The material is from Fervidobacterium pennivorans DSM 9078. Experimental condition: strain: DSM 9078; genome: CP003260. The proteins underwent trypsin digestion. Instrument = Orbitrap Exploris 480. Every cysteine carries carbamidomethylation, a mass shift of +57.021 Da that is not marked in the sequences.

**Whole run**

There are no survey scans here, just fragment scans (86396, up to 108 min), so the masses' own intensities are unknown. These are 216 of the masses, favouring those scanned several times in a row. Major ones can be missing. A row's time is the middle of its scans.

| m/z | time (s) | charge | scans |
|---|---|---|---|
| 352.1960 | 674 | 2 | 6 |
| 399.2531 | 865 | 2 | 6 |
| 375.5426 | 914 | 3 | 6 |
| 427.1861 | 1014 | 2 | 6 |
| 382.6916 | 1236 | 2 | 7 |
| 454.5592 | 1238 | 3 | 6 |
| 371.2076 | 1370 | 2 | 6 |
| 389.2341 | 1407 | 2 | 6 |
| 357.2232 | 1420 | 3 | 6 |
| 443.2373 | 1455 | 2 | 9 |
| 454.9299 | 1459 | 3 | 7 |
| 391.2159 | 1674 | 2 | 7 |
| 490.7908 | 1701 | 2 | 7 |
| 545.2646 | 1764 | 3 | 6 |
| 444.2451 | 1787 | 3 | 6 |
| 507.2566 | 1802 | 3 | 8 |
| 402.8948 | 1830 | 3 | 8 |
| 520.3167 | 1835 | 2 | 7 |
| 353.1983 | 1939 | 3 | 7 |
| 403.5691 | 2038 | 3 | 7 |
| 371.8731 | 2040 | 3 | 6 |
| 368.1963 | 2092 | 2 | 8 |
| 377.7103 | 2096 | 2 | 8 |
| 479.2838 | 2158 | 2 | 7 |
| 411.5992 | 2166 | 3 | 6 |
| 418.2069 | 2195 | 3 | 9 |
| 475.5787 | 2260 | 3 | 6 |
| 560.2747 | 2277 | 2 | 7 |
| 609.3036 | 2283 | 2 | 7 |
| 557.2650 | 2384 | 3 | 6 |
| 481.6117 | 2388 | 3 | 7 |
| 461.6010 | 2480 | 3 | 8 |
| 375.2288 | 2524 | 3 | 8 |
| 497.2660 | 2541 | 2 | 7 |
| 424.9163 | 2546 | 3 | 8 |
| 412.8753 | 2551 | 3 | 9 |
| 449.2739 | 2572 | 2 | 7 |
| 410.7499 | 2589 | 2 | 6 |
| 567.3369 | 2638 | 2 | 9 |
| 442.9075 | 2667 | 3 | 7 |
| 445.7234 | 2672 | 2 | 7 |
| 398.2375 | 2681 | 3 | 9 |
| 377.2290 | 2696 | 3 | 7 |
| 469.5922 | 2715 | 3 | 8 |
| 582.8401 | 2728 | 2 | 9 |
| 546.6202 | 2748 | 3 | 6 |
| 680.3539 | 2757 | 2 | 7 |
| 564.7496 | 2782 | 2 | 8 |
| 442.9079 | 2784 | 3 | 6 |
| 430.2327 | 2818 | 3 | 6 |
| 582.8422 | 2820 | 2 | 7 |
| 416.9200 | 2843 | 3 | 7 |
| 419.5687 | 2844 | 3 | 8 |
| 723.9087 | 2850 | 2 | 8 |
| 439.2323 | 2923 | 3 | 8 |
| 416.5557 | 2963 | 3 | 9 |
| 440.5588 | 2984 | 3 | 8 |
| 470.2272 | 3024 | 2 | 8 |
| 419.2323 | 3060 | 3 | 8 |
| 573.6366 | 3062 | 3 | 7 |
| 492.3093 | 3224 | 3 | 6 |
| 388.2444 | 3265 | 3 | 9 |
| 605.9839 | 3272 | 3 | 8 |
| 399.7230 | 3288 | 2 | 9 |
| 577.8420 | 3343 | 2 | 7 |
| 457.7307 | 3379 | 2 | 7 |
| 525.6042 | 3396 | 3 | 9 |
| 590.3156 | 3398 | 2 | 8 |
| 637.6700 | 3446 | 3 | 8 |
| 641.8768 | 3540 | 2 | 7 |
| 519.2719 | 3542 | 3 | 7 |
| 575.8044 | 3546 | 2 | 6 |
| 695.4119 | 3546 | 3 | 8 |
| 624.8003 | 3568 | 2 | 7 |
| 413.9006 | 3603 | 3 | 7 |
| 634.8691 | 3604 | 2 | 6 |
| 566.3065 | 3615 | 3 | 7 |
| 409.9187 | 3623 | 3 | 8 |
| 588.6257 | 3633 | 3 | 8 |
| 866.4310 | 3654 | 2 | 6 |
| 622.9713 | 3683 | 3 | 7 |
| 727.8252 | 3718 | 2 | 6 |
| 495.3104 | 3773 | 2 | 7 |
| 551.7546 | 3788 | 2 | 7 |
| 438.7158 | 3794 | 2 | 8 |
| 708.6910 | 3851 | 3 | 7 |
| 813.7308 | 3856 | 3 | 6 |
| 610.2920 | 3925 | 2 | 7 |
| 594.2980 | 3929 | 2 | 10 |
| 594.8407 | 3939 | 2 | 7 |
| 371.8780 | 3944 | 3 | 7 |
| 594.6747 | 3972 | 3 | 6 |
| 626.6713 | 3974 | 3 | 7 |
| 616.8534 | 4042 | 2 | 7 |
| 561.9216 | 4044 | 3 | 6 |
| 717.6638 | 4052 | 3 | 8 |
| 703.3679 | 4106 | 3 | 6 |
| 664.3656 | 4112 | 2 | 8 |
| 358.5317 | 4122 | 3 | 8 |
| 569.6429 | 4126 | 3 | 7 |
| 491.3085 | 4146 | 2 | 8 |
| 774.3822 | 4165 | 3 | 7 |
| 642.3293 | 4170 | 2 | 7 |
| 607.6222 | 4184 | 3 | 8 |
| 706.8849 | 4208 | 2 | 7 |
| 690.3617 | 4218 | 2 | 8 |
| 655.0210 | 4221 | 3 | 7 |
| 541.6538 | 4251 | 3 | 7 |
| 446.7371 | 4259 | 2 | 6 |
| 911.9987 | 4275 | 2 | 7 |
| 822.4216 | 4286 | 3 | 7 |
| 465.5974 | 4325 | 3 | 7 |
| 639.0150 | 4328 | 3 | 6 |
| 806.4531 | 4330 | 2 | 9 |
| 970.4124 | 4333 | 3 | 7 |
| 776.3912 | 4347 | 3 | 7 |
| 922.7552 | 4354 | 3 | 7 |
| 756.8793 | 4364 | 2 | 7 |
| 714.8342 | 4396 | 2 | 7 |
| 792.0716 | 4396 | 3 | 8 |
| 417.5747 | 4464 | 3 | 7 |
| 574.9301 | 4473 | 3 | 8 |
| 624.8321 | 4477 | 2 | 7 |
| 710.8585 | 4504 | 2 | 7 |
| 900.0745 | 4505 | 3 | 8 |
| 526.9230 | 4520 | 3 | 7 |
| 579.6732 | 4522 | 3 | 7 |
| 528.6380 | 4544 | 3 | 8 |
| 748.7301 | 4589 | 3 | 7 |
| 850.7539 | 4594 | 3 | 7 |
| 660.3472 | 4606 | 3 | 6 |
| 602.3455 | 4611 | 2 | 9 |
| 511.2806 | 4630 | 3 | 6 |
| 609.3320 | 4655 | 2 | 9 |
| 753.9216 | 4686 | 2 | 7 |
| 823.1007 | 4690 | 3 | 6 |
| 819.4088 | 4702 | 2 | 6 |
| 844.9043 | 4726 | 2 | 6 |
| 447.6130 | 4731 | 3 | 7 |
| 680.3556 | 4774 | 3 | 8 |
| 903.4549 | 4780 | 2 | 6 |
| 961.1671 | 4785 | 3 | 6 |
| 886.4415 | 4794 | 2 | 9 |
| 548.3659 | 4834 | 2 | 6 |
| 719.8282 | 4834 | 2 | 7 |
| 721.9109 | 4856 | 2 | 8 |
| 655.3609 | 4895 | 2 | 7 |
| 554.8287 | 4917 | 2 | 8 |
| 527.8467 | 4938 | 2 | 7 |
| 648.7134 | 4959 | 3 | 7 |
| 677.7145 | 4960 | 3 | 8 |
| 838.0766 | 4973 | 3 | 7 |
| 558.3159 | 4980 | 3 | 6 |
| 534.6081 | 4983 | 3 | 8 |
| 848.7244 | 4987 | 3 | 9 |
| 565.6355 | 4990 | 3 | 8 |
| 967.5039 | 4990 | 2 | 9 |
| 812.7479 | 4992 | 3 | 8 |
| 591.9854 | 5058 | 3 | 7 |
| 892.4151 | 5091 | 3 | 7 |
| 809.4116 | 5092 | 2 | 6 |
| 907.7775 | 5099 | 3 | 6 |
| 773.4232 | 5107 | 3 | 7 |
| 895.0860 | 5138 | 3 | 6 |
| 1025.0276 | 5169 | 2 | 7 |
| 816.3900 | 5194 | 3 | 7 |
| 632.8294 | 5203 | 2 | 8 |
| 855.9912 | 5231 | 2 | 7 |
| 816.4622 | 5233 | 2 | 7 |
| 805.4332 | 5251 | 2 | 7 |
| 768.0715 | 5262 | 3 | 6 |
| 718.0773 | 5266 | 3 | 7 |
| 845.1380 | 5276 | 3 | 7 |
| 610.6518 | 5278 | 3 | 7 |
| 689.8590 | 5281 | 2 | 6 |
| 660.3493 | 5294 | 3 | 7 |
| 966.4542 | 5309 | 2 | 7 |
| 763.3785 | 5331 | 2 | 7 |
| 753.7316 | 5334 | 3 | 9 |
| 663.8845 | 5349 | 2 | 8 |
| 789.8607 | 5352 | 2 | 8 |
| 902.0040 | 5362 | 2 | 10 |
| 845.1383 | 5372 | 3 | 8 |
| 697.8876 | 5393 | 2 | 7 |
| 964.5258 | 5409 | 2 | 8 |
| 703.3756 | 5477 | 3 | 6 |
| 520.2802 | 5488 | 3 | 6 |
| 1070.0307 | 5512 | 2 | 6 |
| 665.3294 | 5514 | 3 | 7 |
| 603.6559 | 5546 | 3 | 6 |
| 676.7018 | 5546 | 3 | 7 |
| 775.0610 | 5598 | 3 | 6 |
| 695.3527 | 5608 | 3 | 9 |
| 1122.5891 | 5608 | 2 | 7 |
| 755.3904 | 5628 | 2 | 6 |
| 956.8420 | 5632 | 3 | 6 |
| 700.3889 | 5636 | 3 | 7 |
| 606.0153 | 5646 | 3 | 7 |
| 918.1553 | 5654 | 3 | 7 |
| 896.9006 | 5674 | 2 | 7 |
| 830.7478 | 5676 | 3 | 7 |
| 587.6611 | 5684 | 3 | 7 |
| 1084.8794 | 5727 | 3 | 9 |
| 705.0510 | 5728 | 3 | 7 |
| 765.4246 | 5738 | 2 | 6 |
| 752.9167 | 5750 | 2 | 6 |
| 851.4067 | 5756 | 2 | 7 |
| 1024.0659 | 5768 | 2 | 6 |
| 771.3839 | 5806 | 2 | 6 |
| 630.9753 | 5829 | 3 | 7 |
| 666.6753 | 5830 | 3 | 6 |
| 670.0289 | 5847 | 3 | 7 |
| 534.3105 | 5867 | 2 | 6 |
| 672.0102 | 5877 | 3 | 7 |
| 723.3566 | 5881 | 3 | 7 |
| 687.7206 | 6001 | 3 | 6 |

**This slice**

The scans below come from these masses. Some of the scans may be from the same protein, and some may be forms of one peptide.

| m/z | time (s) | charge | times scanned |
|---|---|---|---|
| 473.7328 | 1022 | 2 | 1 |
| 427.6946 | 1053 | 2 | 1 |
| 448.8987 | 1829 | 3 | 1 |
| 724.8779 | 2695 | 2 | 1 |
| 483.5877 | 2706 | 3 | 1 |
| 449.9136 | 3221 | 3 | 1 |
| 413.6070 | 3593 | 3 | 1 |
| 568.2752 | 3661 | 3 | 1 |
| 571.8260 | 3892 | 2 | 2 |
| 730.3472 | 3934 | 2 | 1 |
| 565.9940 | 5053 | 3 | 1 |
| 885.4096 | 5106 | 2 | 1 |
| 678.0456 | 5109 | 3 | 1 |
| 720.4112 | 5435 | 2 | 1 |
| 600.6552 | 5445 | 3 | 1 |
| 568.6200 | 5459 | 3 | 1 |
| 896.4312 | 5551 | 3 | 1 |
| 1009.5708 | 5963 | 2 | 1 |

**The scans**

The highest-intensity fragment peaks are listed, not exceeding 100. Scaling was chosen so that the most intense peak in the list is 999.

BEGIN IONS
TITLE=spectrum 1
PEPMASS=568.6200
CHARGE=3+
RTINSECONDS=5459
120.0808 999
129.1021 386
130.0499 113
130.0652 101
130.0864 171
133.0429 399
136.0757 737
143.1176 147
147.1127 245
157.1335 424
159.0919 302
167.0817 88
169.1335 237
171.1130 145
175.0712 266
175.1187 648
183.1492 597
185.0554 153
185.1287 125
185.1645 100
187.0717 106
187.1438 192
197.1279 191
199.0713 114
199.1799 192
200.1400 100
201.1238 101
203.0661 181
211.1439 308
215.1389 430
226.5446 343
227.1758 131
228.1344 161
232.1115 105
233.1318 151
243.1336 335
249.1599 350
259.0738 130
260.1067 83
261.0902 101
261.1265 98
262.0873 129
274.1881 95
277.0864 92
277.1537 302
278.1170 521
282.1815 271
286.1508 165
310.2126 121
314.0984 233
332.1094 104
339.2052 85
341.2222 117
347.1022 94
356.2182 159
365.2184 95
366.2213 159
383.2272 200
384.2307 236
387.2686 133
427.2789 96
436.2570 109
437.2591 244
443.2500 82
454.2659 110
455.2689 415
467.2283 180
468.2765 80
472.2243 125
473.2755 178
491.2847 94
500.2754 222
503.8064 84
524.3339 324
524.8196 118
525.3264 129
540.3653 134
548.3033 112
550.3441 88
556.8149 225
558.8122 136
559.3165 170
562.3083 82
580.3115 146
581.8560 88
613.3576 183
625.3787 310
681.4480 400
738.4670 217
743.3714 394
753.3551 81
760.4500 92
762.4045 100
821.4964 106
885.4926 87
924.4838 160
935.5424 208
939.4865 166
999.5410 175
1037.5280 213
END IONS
Fragment annotation:
* 175.07 = a2
* 175.12 = y1
* 185.06 = b2-H2O
* 203.07 = b2
* 274.19 = y2
* 314.10 = b3-H2O
* 332.11 = b3
* 387.27 = y3
* 443.25 = y7^2
* 468.28 = y8-CH4SO^2
* 500.28 = y8^2
* 524.33 = y4
* 524.82 = y9-CH4SO^2
* 525.33 = y9-CH4SO^2+i
* 548.30 = y9-NH3^2
* 556.81 = y9^2
* 613.36 = y10^2
* 625.38 = y5
* 738.47 = y6
* 821.50 = y7-CH4SO
* 885.49 = y7
* 935.54 = y8-CH4SO
* 999.54 = y8
Top candidate: DSEM(+15.99)LLNM(+15.99)LTHLVR
Probability: 0.99
Close rivals: none close
From: histidine kinase (Ferpe_1328, H9UD12)

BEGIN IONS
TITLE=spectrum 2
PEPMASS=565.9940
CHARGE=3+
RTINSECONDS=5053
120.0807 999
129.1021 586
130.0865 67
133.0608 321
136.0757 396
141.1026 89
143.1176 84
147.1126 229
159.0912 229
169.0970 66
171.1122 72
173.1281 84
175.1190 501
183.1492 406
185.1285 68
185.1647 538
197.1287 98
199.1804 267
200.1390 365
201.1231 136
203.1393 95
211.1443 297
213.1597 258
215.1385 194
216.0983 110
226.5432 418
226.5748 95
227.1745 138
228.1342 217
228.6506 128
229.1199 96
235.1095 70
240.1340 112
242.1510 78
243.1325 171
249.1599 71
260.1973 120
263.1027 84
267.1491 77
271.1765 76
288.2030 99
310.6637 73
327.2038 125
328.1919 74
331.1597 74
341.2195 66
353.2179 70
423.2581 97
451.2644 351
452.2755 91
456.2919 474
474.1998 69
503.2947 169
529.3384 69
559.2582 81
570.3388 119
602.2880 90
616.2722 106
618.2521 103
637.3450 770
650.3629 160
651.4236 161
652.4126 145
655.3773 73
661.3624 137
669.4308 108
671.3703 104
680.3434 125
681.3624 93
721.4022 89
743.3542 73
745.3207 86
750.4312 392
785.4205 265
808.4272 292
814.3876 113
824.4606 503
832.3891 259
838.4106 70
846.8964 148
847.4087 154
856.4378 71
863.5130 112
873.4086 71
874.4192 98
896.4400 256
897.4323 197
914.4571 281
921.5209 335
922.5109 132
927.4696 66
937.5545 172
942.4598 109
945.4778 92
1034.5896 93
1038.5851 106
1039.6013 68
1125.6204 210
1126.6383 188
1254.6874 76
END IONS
Fragment annotation:
* 120.08 = b2-H2O^2
* 129.10 = y1-H2O
* 130.09 = y1-NH3
* 136.08 = immonium Y
* 147.11 = y1
* 240.13 = b2-NH3
* 260.20 = y2
* 353.22 = b3-NH3
* 423.26 = y3
* 570.34 = y4
* 651.42 = b6-H2O
* 652.41 = b6-NH3
* 669.43 = b6
* 671.37 = y5
* 785.42 = y6
* 896.44 = y7-H2O
* 897.43 = y7-NH3
* 914.46 = y7
* 1126.64 = b10
Top candidate: QKLVSLLENTFYIK
Probability: 0.99
Close rivals: none close
From: histidine kinase (Ferpe_1328, H9UD12)
Another precursor seems to contribute: LTKDGGMEIIWYLR/3 at m/z 565.64, with y1 175.12, b2 215.14, y2 288.20, y3 451.26, y4 637.35, y5 750.43, b8 832.39, y6 863.51

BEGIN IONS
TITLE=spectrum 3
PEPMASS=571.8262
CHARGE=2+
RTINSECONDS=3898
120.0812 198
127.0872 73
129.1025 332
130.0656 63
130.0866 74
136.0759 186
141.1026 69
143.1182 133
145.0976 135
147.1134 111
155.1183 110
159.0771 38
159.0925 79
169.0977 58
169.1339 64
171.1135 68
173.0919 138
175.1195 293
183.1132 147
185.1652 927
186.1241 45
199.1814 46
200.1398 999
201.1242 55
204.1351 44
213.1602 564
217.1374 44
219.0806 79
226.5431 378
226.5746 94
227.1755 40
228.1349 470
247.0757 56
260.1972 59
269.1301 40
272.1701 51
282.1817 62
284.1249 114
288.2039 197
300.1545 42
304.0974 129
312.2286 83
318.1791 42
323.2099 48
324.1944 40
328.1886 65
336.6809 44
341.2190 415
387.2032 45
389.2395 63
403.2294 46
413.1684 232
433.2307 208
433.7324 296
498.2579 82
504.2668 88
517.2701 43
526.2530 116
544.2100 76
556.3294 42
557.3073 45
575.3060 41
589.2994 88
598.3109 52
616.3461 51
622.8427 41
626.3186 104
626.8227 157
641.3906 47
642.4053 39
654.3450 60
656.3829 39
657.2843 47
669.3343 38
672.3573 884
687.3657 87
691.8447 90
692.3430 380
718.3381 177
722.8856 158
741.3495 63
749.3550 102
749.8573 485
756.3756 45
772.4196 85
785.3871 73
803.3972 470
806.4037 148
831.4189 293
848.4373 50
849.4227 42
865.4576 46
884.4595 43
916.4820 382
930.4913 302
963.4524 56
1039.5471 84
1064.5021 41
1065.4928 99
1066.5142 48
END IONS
Fragment annotation:
* 175.12 = y1
* 185.17 = a2
* 213.16 = b2
* 288.20 = y2
* 312.23 = b3
* 403.23 = y3
* 589.30 = y5
* 718.34 = y6
* 831.42 = y7
* 930.49 = y8
Top candidate: VLVLEADDLR
Probability: 0.99
Close rivals: none close
From: histidine kinase (Ferpe_1328, H9UD12)
Another precursor seems to contribute: NLLMPADELK/2 at m/z 572.31, with y1 147.11, b2 228.13, y2 260.20, b3 341.22, y3 389.24, y4 504.27, y5 575.31, y6 672.36, y7 803.40, y8 916.48

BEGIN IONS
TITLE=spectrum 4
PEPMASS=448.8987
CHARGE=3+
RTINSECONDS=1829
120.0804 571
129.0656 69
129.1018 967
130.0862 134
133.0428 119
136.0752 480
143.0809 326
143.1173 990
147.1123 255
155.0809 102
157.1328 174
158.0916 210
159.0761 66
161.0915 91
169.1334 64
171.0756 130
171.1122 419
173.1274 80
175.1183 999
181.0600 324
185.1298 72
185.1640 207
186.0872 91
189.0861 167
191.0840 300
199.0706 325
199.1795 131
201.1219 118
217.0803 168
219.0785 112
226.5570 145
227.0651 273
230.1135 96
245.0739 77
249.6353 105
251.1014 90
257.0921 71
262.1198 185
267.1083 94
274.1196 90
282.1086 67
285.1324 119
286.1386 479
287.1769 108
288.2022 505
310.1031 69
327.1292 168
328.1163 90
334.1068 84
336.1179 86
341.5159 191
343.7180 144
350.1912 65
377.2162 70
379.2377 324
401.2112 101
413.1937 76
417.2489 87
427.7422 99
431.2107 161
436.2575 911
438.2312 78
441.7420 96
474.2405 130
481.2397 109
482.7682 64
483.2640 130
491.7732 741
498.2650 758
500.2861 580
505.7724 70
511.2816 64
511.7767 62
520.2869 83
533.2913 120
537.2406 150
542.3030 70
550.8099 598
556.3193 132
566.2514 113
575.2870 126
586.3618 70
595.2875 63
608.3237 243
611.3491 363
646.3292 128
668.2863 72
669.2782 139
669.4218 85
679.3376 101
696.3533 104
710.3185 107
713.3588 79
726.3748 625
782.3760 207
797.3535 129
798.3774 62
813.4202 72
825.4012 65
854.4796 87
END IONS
Fragment annotation:
* 158.09 = y1-NH3
* 175.12 = y1
* 217.08 = a2
* 227.07 = b2-H2O
* 245.07 = b2
* 287.18 = y4^2
* 288.20 = y2
* 328.12 = b3-H2O
* 343.72 = y5^2
* 379.24 = y6^2
* 417.25 = y3
* 427.74 = y7-NH3^2
* 436.26 = y7^2
* 491.77 = y8-NH3^2
* 500.29 = y8^2
* 550.81 = y9^2
* 556.32 = y4-NH3
* 608.32 = y10^2
* 854.48 = y7-NH3
Top candidate: EDTQNALREIR
Probability: 0.99
Close rivals: none close
From: histidine kinase (Ferpe_1328, H9UD12)

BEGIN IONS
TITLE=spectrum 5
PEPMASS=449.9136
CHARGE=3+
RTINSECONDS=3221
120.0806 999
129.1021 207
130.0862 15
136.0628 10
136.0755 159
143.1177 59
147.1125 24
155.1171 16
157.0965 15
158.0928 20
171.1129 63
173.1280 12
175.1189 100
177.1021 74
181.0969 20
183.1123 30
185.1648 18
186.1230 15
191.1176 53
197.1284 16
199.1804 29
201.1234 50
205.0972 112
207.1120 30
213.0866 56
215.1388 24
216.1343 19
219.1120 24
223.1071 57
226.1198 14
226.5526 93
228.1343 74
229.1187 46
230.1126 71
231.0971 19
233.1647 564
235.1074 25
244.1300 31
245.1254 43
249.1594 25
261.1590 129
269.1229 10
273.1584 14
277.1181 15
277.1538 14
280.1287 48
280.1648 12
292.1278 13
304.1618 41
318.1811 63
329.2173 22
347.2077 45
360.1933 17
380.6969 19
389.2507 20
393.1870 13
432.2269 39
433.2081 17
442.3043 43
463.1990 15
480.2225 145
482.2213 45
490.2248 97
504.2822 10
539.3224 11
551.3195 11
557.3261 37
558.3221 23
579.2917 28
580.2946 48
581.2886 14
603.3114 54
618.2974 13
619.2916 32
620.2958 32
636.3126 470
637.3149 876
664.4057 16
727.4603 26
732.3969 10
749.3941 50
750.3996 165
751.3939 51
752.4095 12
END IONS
Fragment annotation:
* 120.08 = immonium F
* 158.09 = y1-NH3
* 175.12 = y1
* 244.13 = b4-NH3^2
* 304.16 = y2
* 433.21 = y3
* 490.22 = y4
* 504.28 = b4
* 603.31 = y5
Top candidate: VKFELQIGEER
Probability: 0.98
Close rivals: none close
From: histidine kinase (Ferpe_1328, H9UD12)
Another precursor seems to contribute: FLGVSMSR/2 at m/z 448.74, with b2 261.16, b3 318.18, y4 480.22, y5 579.29, y6 636.31, y7 749.39

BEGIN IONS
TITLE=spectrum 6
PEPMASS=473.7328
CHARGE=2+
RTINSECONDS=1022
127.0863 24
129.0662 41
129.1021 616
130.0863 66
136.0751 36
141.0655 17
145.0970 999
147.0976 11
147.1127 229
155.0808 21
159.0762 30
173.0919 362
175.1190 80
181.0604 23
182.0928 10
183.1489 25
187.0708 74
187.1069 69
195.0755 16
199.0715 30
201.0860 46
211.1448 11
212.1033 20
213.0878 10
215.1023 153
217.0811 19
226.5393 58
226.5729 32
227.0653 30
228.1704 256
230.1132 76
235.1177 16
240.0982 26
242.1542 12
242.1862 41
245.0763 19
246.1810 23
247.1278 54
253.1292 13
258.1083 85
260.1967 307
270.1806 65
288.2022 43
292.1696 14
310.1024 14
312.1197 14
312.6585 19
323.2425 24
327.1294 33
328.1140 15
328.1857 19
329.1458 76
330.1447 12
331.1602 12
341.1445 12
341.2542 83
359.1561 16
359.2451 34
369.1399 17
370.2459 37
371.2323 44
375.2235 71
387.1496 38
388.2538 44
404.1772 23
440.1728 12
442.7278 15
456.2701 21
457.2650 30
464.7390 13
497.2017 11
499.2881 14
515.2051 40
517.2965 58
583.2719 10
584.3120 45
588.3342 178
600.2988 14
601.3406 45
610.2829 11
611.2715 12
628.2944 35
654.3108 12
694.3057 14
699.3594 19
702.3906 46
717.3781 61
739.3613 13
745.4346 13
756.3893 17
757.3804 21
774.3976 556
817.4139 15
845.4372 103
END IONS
Relative to scan 4, this peptide measures about 398.22 Da lighter. The peaks in common include that scan's b2, y1 and y2.
Fragment annotation:
* 175.12 = y1
* 217.08 = a2
* 227.07 = b2-H2O
* 245.08 = b2
* 288.20 = y2
* 328.11 = b3-H2O
* 584.31 = y5-NH3
* 601.34 = y5
* 702.39 = y6
* 817.41 = y7
Top candidate: EDTQNALR
Probability: 0.90
Close rivals: none close
From: histidine kinase (Ferpe_1328, H9UD12)

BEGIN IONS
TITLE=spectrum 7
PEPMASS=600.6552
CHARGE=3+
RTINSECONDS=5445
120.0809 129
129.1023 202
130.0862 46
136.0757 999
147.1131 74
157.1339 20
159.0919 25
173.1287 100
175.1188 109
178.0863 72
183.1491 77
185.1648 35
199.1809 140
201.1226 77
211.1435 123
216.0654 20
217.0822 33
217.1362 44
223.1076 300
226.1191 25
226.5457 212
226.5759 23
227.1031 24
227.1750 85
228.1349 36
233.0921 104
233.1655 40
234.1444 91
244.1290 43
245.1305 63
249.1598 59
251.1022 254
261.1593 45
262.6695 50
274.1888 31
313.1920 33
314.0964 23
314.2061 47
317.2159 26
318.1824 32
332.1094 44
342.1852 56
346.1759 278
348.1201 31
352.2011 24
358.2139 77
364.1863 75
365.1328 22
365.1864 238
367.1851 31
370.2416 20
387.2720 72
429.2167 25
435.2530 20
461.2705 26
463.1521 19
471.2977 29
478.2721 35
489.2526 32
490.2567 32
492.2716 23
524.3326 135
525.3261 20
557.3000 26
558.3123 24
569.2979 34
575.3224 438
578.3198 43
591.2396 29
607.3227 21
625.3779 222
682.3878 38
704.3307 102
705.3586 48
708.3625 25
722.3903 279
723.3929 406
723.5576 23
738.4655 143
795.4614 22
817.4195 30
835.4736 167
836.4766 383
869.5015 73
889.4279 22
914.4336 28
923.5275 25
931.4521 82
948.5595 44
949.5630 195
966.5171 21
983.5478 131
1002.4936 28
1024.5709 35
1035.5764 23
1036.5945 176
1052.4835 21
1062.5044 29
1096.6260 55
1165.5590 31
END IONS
Relative to scan 1, the neutral mass is about 96.11 Da heavier. Recurring here: that scan's y1, y2, y3, y4, y5 and y6.
Fragment annotation:
* 175.12 = y1
* 226.12 = b2-H2O
* 227.10 = b2-NH3
* 244.13 = b2
* 262.67 = y4^2
* 274.19 = y2
* 313.19 = y5^2
* 370.24 = y3-NH3
* 387.27 = y3
* 435.25 = y7^2
* 492.27 = y8^2
* 524.33 = y4
* 591.24 = b5
* 625.38 = y5
* 704.33 = b6
* 738.47 = y6
* 817.42 = b7
* 869.50 = y7
* 914.43 = b8-NH3
* 931.45 = b8
* 966.52 = y8-NH3
* 983.55 = y8
* 1062.50 = b9
* 1096.63 = y9
Top candidate: KDSEMLLNMLTHLVR
Probability: 0.99
Close rivals: none close
From: histidine kinase (Ferpe_1328, H9UD12)
Another precursor seems to contribute: YSILFPIMSK/2 at m/z 599.83, with y1 147.11, y2 234.14, b2 251.10, b3 364.19, y3 365.19, y4 478.27, y5 575.32, y6 722.39, y7 835.47, y8 948.56

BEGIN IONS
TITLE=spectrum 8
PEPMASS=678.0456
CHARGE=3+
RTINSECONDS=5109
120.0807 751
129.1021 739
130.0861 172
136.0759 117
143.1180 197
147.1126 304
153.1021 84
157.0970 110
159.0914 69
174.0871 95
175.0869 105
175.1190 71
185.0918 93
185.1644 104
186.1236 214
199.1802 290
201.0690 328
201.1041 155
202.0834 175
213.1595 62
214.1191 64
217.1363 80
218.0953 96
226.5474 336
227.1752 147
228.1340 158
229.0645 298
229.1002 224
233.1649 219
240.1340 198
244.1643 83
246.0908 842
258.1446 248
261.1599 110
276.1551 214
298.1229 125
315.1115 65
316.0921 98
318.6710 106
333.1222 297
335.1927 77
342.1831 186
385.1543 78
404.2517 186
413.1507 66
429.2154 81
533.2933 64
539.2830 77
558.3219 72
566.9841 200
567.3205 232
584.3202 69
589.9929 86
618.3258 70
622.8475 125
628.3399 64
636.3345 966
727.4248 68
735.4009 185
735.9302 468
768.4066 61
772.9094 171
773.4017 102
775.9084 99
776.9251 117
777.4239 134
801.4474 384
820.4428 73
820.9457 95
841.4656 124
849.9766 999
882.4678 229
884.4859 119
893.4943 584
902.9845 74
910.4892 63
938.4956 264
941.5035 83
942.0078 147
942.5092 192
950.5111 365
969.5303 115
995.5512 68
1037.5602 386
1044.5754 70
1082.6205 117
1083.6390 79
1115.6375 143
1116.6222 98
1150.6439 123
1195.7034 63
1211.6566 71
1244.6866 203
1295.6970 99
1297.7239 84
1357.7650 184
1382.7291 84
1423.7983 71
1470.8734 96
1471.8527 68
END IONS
Fragment annotation:
* 120.08 = immonium F
* 129.10 = y1-H2O
* 130.09 = y1-NH3
* 143.12 = a2
* 147.11 = y1
* 153.10 = b2-H2O
* 159.09 = y3-H2O^2
* 228.13 = b3
* 318.67 = y6^2
* 335.19 = y3
* 539.28 = y5
* 567.32 = b11-NH3^2
* 618.33 = y6-H2O
* 636.33 = y6
* 735.40 = y7
* 882.47 = y8
* 902.98 = y16^2
* 938.50 = b9
* 995.55 = y9
* 1037.56 = b10
* 1150.64 = b11
* 1297.72 = b12
Top candidate: GLGNLKPEEVIFVPGFSTK
Probability: 0.90
Close rivals: none close
From: histidine kinase (Ferpe_1328, H9UD12)
Another precursor seems to contribute: MNSPMLLEALRELEKEK/3 at m/z 677.69, with b2 246.09, y2 276.16, b3 333.12, y3 404.25, y4 533.29, y9 1115.64, y10 1244.69, y11 1357.77

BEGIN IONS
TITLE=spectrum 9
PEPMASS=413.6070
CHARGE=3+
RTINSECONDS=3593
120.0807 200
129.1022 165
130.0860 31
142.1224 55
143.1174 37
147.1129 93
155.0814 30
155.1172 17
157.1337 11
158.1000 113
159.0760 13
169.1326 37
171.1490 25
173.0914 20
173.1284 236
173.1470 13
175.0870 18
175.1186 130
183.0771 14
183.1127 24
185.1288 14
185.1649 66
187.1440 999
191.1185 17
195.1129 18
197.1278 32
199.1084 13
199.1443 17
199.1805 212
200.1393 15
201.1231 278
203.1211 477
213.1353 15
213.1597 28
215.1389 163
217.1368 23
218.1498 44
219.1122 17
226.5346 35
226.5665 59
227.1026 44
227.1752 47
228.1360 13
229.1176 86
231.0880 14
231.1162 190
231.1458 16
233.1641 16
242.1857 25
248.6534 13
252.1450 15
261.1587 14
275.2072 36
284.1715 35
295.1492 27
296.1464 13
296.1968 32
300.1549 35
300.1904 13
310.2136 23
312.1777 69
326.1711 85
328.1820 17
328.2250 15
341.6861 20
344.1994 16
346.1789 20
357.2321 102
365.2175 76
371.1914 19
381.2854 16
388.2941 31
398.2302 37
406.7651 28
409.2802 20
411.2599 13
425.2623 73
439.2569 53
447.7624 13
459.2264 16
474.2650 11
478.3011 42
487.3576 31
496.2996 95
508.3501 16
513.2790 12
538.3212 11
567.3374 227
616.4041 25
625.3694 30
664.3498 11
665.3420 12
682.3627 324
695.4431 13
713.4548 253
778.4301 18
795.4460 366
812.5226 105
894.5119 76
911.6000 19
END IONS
Fragment annotation:
* 129.10 = y1-H2O
* 130.09 = y1-NH3
* 147.11 = y1
* 199.18 = a2
* 227.18 = b2
* 275.21 = y2
* 300.19 = y5-NH3^2
* 310.21 = b3-H2O
* 328.23 = b3
* 357.23 = y6^2
* 388.29 = y3
* 406.77 = y7^2
* 409.28 = b4-H2O
* 487.36 = y4
* 508.35 = b5-H2O
* 616.40 = y5
* 695.44 = y6-H2O
* 713.45 = y6
* 812.52 = y7
* 911.60 = y8
Top candidate: LLTVVPEVLKK
Probability: 0.99
Close rivals: none close
From: histidine kinase (Ferpe_1328, H9UD12)
Another precursor seems to contribute: TIMVLDAAIHR/3 at m/z 413.90, with y1 175.12, b2 215.14, y2 312.18, b3 346.18, y3 425.26, y4 496.30, y5 567.34, y6 682.36, y7 795.45, y8 894.51

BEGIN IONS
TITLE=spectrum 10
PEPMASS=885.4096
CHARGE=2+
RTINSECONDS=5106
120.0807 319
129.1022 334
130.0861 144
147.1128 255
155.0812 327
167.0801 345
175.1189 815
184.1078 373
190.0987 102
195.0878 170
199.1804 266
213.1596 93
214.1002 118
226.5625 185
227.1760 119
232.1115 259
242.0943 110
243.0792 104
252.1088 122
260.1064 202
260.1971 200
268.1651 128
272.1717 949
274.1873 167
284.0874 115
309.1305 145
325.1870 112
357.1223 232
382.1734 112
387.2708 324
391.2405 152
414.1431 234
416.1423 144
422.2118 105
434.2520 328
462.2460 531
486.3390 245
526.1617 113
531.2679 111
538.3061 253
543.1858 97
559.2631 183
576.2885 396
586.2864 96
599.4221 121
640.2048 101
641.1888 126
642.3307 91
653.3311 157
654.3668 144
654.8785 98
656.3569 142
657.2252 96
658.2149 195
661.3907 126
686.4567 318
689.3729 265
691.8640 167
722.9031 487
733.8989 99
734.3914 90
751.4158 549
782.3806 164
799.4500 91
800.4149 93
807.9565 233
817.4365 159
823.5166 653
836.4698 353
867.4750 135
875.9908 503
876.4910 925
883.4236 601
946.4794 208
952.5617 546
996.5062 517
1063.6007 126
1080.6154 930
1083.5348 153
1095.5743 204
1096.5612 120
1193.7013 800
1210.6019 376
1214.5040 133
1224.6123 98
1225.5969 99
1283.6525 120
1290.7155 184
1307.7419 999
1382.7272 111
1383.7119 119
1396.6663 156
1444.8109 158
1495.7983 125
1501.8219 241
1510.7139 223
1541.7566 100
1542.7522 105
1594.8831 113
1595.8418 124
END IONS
Fragment annotation:
* 120.08 = immonium F
* 129.10 = y1-H2O
* 130.09 = y1-NH3
* 147.11 = y1
* 232.11 = a2
* 242.09 = b2-H2O
* 243.08 = b2-NH3
* 260.11 = b2
* 260.20 = y2
* 357.12 = b3-NH3
* 391.24 = y3
* 414.14 = b4-NH3
* 416.14 = internal NGED
* 538.31 = y4
* 543.19 = b5-NH3
* 653.33 = y5
* 657.23 = b6-H2O
* 658.21 = b6-NH3
* 782.38 = y6
* 883.42 = y7
* 996.51 = y8
* 1095.57 = y9
* 1210.60 = y10
* 1214.50 = b11-H2O
* 1396.67 = y12
* 1510.71 = y13
Top candidate: QMNGEDVITEDFMLK
Probability: 0.99
Close rivals: none close
From: histidine kinase (Ferpe_1328, H9UD12)

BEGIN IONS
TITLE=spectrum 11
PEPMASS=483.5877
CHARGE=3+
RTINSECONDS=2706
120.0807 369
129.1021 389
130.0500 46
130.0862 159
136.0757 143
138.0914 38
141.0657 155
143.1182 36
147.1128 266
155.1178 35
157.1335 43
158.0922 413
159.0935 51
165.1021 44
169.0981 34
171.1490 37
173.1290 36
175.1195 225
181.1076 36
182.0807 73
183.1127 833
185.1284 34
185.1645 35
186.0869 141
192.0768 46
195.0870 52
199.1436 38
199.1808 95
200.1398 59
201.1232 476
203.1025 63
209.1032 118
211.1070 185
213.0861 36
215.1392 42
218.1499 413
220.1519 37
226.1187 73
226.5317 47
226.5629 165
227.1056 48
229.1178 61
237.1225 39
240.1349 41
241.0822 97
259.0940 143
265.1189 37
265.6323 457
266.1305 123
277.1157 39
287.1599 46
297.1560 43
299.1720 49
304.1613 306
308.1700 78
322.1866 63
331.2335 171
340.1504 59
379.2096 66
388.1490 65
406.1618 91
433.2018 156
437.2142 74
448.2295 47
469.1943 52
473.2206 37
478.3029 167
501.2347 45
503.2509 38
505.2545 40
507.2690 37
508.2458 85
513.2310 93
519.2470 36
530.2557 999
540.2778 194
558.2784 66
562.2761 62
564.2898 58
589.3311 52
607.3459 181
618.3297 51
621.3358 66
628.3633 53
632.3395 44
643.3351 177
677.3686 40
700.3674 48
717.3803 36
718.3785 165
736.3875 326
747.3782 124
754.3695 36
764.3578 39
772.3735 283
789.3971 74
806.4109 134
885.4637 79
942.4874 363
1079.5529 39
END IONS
Fragment annotation:
* 158.09 = a2
* 159.09 = a2+i
* 175.12 = y1
* 186.09 = b2
* 265.63 = y4^2
* 299.17 = b3
* 304.16 = y2
* 308.17 = internal HGI
* 322.19 = internal IAH
* 379.21 = internal IAHG
* 433.20 = y3
* 437.21 = internal HGIE
* 507.27 = b5
* 513.23 = y4-NH3
* 530.26 = y4
* 540.28 = y9^2
* 564.29 = b6
* 632.34 = y11^2
* 643.34 = y5
* 677.37 = b7
* 754.37 = y6-H2O
* 772.37 = y6
* 789.40 = b8-NH3
* 806.41 = b8
* 885.46 = y7
* 942.49 = y8
* 1079.55 = y9
Top candidate: NAIAHGIELPEER
Probability: 0.99
Close rivals: none close
From: histidine kinase (Ferpe_1328, H9UD12)

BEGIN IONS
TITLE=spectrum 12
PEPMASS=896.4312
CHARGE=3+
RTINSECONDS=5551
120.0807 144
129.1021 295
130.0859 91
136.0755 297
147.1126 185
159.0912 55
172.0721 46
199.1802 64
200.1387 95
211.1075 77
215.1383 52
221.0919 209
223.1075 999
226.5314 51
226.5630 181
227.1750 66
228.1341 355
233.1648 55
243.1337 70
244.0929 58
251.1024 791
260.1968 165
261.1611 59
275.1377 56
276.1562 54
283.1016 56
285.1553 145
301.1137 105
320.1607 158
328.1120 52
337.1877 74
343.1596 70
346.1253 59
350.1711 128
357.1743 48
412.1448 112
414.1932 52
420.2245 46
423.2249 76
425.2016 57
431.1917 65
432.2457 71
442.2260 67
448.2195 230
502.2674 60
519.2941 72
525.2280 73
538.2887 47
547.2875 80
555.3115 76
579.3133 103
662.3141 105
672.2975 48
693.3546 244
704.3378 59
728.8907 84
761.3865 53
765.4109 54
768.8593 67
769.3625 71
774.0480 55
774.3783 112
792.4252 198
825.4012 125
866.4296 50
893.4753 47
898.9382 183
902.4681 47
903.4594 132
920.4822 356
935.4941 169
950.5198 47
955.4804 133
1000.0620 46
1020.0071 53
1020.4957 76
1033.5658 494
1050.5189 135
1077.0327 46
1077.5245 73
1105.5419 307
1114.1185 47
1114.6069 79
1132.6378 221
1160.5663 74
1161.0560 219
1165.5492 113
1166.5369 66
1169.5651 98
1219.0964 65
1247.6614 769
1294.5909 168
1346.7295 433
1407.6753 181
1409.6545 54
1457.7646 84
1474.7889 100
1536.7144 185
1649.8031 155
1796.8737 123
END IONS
Fragment annotation:
* 120.08 = immonium F
* 129.10 = y1-H2O
* 130.09 = y1-NH3
* 136.08 = immonium Y
* 147.11 = y1
* 172.07 = internal GN
* 200.14 = internal VQ-CO
* 215.14 = internal EL-CO
* 223.11 = a2
* 228.13 = internal VQ
* 233.16 = internal LF-CO
* 243.13 = internal EL
* 244.09 = internal NE
* 251.10 = b2
* 261.16 = internal LF
* 276.16 = y2
* 283.10 = internal GNE-H2O
* 285.16 = internal VQG
* 301.11 = internal GNE
* 350.17 = b3
* 357.17 = internal NEL
* 423.22 = y3
* 448.22 = internal YVQG
* 704.34 = y12^2
* 768.86 = y13^2
* 769.36 = y13^2+i
* 825.40 = y14^2
* 898.94 = y15^2
* 935.49 = y8
* 955.48 = y16^2
* 1020.01 = y17^2
* 1050.52 = y9
* 1077.03 = y18^2
* 1105.54 = y19^2
* 1160.57 = y20-H2O^2
* 1161.06 = y20-NH3^2
* 1165.55 = y10
* 1169.57 = y20^2
* 1219.10 = y21^2
* 1294.59 = y11
* 1407.68 = y12
* 1536.71 = y13
* 1649.80 = y14
* 1796.87 = y15
Top candidate: SYVQGNELFLEIEDDGRGLEFEK
Probability: 0.99
Close rivals: none close
From: histidine kinase (Ferpe_1328, H9UD12)

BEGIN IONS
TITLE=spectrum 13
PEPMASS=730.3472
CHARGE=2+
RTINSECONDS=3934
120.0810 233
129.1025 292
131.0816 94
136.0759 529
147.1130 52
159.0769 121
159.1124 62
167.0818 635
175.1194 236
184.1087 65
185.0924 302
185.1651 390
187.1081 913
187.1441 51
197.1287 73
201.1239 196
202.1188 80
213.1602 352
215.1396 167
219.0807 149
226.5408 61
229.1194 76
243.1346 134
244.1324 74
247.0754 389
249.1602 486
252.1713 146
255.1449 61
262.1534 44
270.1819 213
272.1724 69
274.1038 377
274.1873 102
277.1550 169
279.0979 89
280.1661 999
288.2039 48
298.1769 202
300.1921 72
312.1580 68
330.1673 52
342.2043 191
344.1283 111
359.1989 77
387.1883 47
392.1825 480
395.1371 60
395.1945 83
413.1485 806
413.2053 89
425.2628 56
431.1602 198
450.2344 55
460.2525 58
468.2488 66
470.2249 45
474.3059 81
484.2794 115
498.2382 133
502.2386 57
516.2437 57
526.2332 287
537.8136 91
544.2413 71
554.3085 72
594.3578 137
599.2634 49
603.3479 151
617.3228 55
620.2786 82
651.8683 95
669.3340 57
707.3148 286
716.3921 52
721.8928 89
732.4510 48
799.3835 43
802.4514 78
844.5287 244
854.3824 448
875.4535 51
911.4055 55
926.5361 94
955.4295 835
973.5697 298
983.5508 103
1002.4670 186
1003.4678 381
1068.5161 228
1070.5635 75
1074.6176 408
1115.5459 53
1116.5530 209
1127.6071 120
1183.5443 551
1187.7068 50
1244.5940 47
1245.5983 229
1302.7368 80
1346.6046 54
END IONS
Fragment annotation:
* 120.08 = immonium F
* 136.08 = immonium Y
* 175.12 = y1
* 249.16 = a2
* 255.14 = y2-NH3
* 272.17 = y2
* 277.16 = b2
* 312.16 = internal DIT-H2O
* 330.17 = internal DIT
* 392.18 = b3
* 395.14 = internal FSC
* 460.25 = y4
* 620.28 = y5
* 707.31 = y6
* 854.38 = y7
* 955.43 = y8
* 1068.52 = y9
* 1183.54 = y10
* 1346.60 = y11
Top candidate: LYDITFSCTSPR
Probability: 0.99
Close rivals: none close
From: histidine kinase (Ferpe_1328, H9UD12)

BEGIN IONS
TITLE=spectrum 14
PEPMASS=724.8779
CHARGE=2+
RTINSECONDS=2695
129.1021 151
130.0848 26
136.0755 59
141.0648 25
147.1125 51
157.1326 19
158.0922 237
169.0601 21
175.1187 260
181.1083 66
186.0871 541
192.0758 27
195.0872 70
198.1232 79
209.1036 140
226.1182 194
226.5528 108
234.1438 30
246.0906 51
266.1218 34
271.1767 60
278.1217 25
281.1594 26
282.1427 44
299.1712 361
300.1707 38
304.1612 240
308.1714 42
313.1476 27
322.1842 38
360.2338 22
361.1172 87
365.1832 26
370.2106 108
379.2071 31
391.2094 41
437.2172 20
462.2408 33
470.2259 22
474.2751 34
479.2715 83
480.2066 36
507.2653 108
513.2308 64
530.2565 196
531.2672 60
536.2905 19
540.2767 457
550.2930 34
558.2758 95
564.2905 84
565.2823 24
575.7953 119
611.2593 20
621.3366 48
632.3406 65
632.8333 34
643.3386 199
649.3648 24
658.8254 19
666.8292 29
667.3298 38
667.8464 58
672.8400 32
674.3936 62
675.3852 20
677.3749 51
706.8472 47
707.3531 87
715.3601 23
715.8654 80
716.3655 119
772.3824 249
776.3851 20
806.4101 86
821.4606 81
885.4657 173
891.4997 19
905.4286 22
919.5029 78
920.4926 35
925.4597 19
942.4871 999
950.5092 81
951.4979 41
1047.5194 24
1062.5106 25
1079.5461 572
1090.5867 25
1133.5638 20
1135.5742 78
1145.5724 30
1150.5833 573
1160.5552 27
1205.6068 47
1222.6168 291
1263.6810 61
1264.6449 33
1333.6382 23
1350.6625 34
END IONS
Same neutral mass as scan 11, in a different charge state and at about the same time. Recurring here: scan 11's y4, y5, y6, y7, y8, y9, y9^2 and y11^2.
Fragment annotation:
* 158.09 = a2
* 169.06 = b2-NH3
* 175.12 = y1
* 181.11 = internal AH-CO
* 186.09 = b2
* 195.09 = internal HG
* 209.10 = internal AH
* 266.12 = internal AHG
* 271.18 = a3
* 281.16 = b3-H2O
* 282.14 = b3-NH3
* 299.17 = b3
* 304.16 = y2
* 308.17 = internal HGI
* 322.18 = internal IAH
* 370.21 = b4
* 379.21 = internal IAHG
* 437.22 = internal HGIE
* 479.27 = a5
* 507.27 = b5
* 513.23 = y4-NH3
* 530.26 = y4
* 531.27 = y9-H2O^2
* 536.29 = a6
* 540.28 = y9^2
* 564.29 = b6
* 575.80 = y10^2
* 632.34 = y11^2
* 643.34 = y5
* 677.37 = b7
* 715.87 = precursor-H2O^2
* 716.37 = precursor-NH3^2
* 772.38 = y6
* 806.41 = b8
* 885.47 = y7
* 891.50 = a9
* 919.50 = b9
* 925.46 = y8-NH3
* 942.49 = y8
* 1062.51 = y9-NH3
* 1079.55 = y9
* 1133.56 = y10-NH3
* 1150.58 = y10
Top candidate: NAIAHGIELPEER
Probability: 0.99
Close rivals: none close
From: histidine kinase (Ferpe_1328, H9UD12)

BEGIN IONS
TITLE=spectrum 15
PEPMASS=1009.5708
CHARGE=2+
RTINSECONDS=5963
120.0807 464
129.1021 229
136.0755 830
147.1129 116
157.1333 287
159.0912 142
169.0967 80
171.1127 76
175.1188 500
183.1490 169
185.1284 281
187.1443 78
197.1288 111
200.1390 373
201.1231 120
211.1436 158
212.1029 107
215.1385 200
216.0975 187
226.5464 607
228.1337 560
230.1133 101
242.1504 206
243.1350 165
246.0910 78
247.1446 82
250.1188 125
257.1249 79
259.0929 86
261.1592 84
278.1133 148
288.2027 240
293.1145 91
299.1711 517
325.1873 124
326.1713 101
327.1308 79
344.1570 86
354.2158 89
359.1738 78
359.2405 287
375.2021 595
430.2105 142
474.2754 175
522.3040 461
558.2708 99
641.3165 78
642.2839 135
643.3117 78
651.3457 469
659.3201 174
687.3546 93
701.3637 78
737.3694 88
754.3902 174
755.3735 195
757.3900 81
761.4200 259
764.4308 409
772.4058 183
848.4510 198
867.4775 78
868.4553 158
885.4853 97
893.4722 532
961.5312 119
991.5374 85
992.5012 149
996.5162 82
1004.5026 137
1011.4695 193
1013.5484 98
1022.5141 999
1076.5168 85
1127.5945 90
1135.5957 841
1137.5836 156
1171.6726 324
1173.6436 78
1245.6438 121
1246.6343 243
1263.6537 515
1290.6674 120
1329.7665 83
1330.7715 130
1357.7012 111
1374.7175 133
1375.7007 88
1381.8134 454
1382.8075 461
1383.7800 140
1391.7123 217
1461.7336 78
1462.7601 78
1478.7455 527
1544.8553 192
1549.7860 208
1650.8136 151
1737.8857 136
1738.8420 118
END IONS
Fragment annotation:
* 120.08 = immonium F
* 129.10 = y1-H2O
* 136.08 = immonium Y
* 147.11 = y1
* 200.14 = a2
* 228.13 = b2
* 375.20 = b3
* 474.28 = b4
* 761.42 = y6
* 764.43 = y13-NH3^2
* 848.45 = y7
* 961.53 = y8
* 1171.67 = y10
* 1381.81 = y12
* 1382.81 = y12+i
* 1544.86 = y13
Top candidate: NIFVYPLPIISPEQFLK
Probability: 0.99
Close rivals: none close
From: histidine kinase (Ferpe_1328, H9UD12)

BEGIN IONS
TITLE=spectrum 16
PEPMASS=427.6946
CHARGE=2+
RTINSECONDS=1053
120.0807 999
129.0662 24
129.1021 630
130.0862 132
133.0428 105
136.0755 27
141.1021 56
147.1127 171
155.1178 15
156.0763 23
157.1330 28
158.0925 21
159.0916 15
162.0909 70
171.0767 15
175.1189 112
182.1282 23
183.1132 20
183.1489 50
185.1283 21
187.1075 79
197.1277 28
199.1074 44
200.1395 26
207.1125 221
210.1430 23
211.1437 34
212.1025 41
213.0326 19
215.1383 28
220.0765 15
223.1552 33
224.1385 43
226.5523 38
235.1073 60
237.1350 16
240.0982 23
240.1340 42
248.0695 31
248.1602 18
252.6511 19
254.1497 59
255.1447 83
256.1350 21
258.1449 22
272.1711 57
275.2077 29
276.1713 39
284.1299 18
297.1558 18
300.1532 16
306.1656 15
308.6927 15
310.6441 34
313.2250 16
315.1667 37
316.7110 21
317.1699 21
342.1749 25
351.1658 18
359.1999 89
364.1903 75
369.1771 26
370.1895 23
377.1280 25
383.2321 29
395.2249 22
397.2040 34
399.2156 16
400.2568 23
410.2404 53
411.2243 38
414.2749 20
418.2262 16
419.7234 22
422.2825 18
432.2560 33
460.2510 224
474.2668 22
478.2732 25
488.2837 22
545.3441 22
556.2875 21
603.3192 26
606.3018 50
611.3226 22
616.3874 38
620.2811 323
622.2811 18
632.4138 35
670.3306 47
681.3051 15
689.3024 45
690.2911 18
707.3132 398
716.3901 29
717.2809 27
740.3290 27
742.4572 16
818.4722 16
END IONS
Relative to scan 13, this peptide measures about 605.31 Da lighter. The peaks in common include that scan's y1, y2, y4, y5 and y6.
Fragment annotation:
* 120.08 = immonium F
* 133.04 = immonium C(cam)
* 158.09 = y1-NH3
* 175.12 = y1
* 207.11 = a2
* 220.08 = internal SC-CO
* 235.11 = b2
* 248.07 = internal SC
* 255.14 = y2-NH3
* 272.17 = y2
* 310.64 = y5^2
* 342.17 = y3-NH3
* 359.20 = y3
* 377.13 = b3-H2O
* 460.25 = y4
* 620.28 = y5
* 689.30 = y6-H2O
* 690.29 = y6-NH3
* 707.31 = y6
Top candidate: FSCTSPR
Probability: 0.99
Close rivals: none close
From: histidine kinase (Ferpe_1328, H9UD12)

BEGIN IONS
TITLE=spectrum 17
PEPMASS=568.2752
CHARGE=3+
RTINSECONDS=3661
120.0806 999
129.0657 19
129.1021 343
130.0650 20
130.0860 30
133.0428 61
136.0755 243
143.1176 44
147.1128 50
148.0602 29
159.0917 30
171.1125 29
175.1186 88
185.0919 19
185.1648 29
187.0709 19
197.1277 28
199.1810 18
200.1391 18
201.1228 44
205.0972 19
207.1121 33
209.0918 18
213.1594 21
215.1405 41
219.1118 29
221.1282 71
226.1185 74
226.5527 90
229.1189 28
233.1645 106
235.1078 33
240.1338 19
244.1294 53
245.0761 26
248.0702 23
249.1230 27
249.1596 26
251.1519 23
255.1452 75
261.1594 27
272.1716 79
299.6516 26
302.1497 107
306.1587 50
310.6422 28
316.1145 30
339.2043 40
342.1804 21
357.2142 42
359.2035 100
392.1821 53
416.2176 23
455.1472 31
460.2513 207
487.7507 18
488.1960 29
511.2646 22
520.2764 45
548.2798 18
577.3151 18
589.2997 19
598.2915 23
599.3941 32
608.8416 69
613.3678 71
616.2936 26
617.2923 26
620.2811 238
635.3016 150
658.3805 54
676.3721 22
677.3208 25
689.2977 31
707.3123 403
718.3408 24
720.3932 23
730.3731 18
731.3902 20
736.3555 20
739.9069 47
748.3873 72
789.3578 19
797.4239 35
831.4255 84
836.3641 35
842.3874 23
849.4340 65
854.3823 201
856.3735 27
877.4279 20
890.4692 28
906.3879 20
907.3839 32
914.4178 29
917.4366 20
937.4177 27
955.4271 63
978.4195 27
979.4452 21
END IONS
Against scan 13, this peptide measures about 243.12 Da heavier. The peaks in common include scan 13's y1, y2, y4, y5, y6, y7 and y8. Shifted by that mass: that scan's b2 to 520.28 (b4 here), b3 to 635.30 (b5 here).
Fragment annotation:
* 120.08 = immonium F
* 133.04 = immonium C(cam)
* 136.08 = immonium Y
* 175.12 = y1
* 185.09 = internal SP
* 197.13 = internal IT-H2O
* 201.12 = internal DI-CO
* 207.11 = internal FS-CO
* 215.14 = internal IT
* 221.13 = internal TF-CO
* 226.12 = b2-H2O
* 229.12 = internal DI
* 235.11 = internal FS
* 244.13 = b2
* 248.07 = internal SC
* 249.12 = internal TF
* 255.15 = y2-NH3
* 272.17 = y2
* 310.64 = y5^2
* 339.20 = b3-H2O
* 342.18 = y3-NH3
* 357.21 = b3
* 359.20 = y3
* 392.18 = internal LYD
* 416.22 = b7-H2O^2
* 460.25 = y4
* 520.28 = b4
* 617.29 = b5-H2O
* 620.28 = y5
* 635.30 = b5
* 689.30 = y6-H2O
* 707.31 = y6
* 720.39 = a6
* 730.37 = b6-H2O
* 748.39 = b6
* 831.43 = b7-H2O
* 836.36 = y7-H2O
* 849.43 = b7
* 854.38 = y7
* 937.42 = y8-H2O
* 955.43 = y8
Top candidate: DKLYDITFSCTSPR
Probability: 0.99
Close rivals: none close
From: histidine kinase (Ferpe_1328, H9UD12)

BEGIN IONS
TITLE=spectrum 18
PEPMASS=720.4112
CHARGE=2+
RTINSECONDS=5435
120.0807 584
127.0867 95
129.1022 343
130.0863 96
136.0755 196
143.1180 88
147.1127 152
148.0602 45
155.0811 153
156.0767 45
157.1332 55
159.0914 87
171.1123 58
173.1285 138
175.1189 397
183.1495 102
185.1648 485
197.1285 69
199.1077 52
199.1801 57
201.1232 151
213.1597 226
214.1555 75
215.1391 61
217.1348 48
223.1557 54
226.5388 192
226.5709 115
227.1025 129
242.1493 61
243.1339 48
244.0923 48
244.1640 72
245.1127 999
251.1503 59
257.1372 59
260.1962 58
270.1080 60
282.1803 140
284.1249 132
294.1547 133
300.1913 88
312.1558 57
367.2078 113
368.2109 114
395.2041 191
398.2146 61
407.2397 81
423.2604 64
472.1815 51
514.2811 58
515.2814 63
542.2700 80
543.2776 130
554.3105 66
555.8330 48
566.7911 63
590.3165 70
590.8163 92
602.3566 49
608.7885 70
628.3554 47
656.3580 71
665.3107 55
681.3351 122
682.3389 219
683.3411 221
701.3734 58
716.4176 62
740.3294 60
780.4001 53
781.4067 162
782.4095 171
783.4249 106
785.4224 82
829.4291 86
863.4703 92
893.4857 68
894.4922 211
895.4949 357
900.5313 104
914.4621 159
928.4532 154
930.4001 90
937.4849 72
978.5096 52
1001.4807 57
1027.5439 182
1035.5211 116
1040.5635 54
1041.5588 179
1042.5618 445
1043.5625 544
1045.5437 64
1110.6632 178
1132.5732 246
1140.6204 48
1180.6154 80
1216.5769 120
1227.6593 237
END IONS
Against scan 2, the neutral mass is about 256.15 Da lighter. The peaks in common include that scan's y1, y2, y3, y6 and y7.
Fragment annotation:
* 120.08 = immonium F
* 129.10 = y1-H2O
* 130.09 = y1-NH3
* 136.08 = immonium Y
* 147.11 = y1
* 185.16 = a2
* 213.16 = b2
* 260.20 = y2
* 282.18 = b3-H2O
* 300.19 = b3
* 423.26 = y3
* 514.28 = y8^2
* 785.42 = y6
* 914.46 = y7
* 1027.54 = y8
* 1140.62 = y9
* 1180.62 = b10
* 1227.66 = y10
Top candidate: LVSLLENTFYIK
Probability: 0.99
Close rivals: none close
From: histidine kinase (Ferpe_1328, H9UD12)

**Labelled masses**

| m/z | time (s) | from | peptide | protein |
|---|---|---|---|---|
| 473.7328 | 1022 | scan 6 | EDTQNALR | histidine kinase (H9UD12) |
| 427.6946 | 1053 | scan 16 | FSCTSPR | histidine kinase (H9UD12) |
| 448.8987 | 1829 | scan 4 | EDTQNALREIR | histidine kinase (H9UD12) |
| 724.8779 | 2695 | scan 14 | NAIAHGIELPEER | histidine kinase (H9UD12) |
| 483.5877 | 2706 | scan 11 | NAIAHGIELPEER | histidine kinase (H9UD12) |
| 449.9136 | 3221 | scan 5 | VKFELQIGEER | histidine kinase (H9UD12) |
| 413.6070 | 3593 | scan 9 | LLTVVPEVLKK | histidine kinase (H9UD12) |
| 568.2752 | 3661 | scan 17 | DKLYDITFSCTSPR | histidine kinase (H9UD12) |
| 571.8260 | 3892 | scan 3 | VLVLEADDLR | histidine kinase (H9UD12) |
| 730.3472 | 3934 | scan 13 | LYDITFSCTSPR | histidine kinase (H9UD12) |
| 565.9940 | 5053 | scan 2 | QKLVSLLENTFYIK | histidine kinase (H9UD12) |
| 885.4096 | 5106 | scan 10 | QMNGEDVITEDFMLK | histidine kinase (H9UD12) |
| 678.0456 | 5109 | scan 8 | GLGNLKPEEVIFVPGFSTK | histidine kinase (H9UD12) |
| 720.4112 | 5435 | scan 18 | LVSLLENTFYIK | histidine kinase (H9UD12) |
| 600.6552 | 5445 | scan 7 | KDSEMLLNMLTHLVR | histidine kinase (H9UD12) |
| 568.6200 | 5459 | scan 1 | DSEM(+15.99)LLNM(+15.99)LTHLVR | histidine kinase (H9UD12) |
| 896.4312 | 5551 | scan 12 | SYVQGNELFLEIEDDGRGLEFEK | histidine kinase (H9UD12) |
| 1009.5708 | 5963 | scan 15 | NIFVYPLPIISPEQFLK | histidine kinase (H9UD12) |

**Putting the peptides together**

- Scans 1, 2, 3, 4, 5, 6, 7, 8, 9, 10, 11, 12, 13, 14, 15, 16, 17 and 18: 17 peptides of histidine kinase (Ferpe_1328, H9UD12). These scans cover residues 70-95, 152-162, 166-179, 202-212, 216-243, 258-280, 289-307, 359-368, 394-407 and 445-461 of its 585 residues.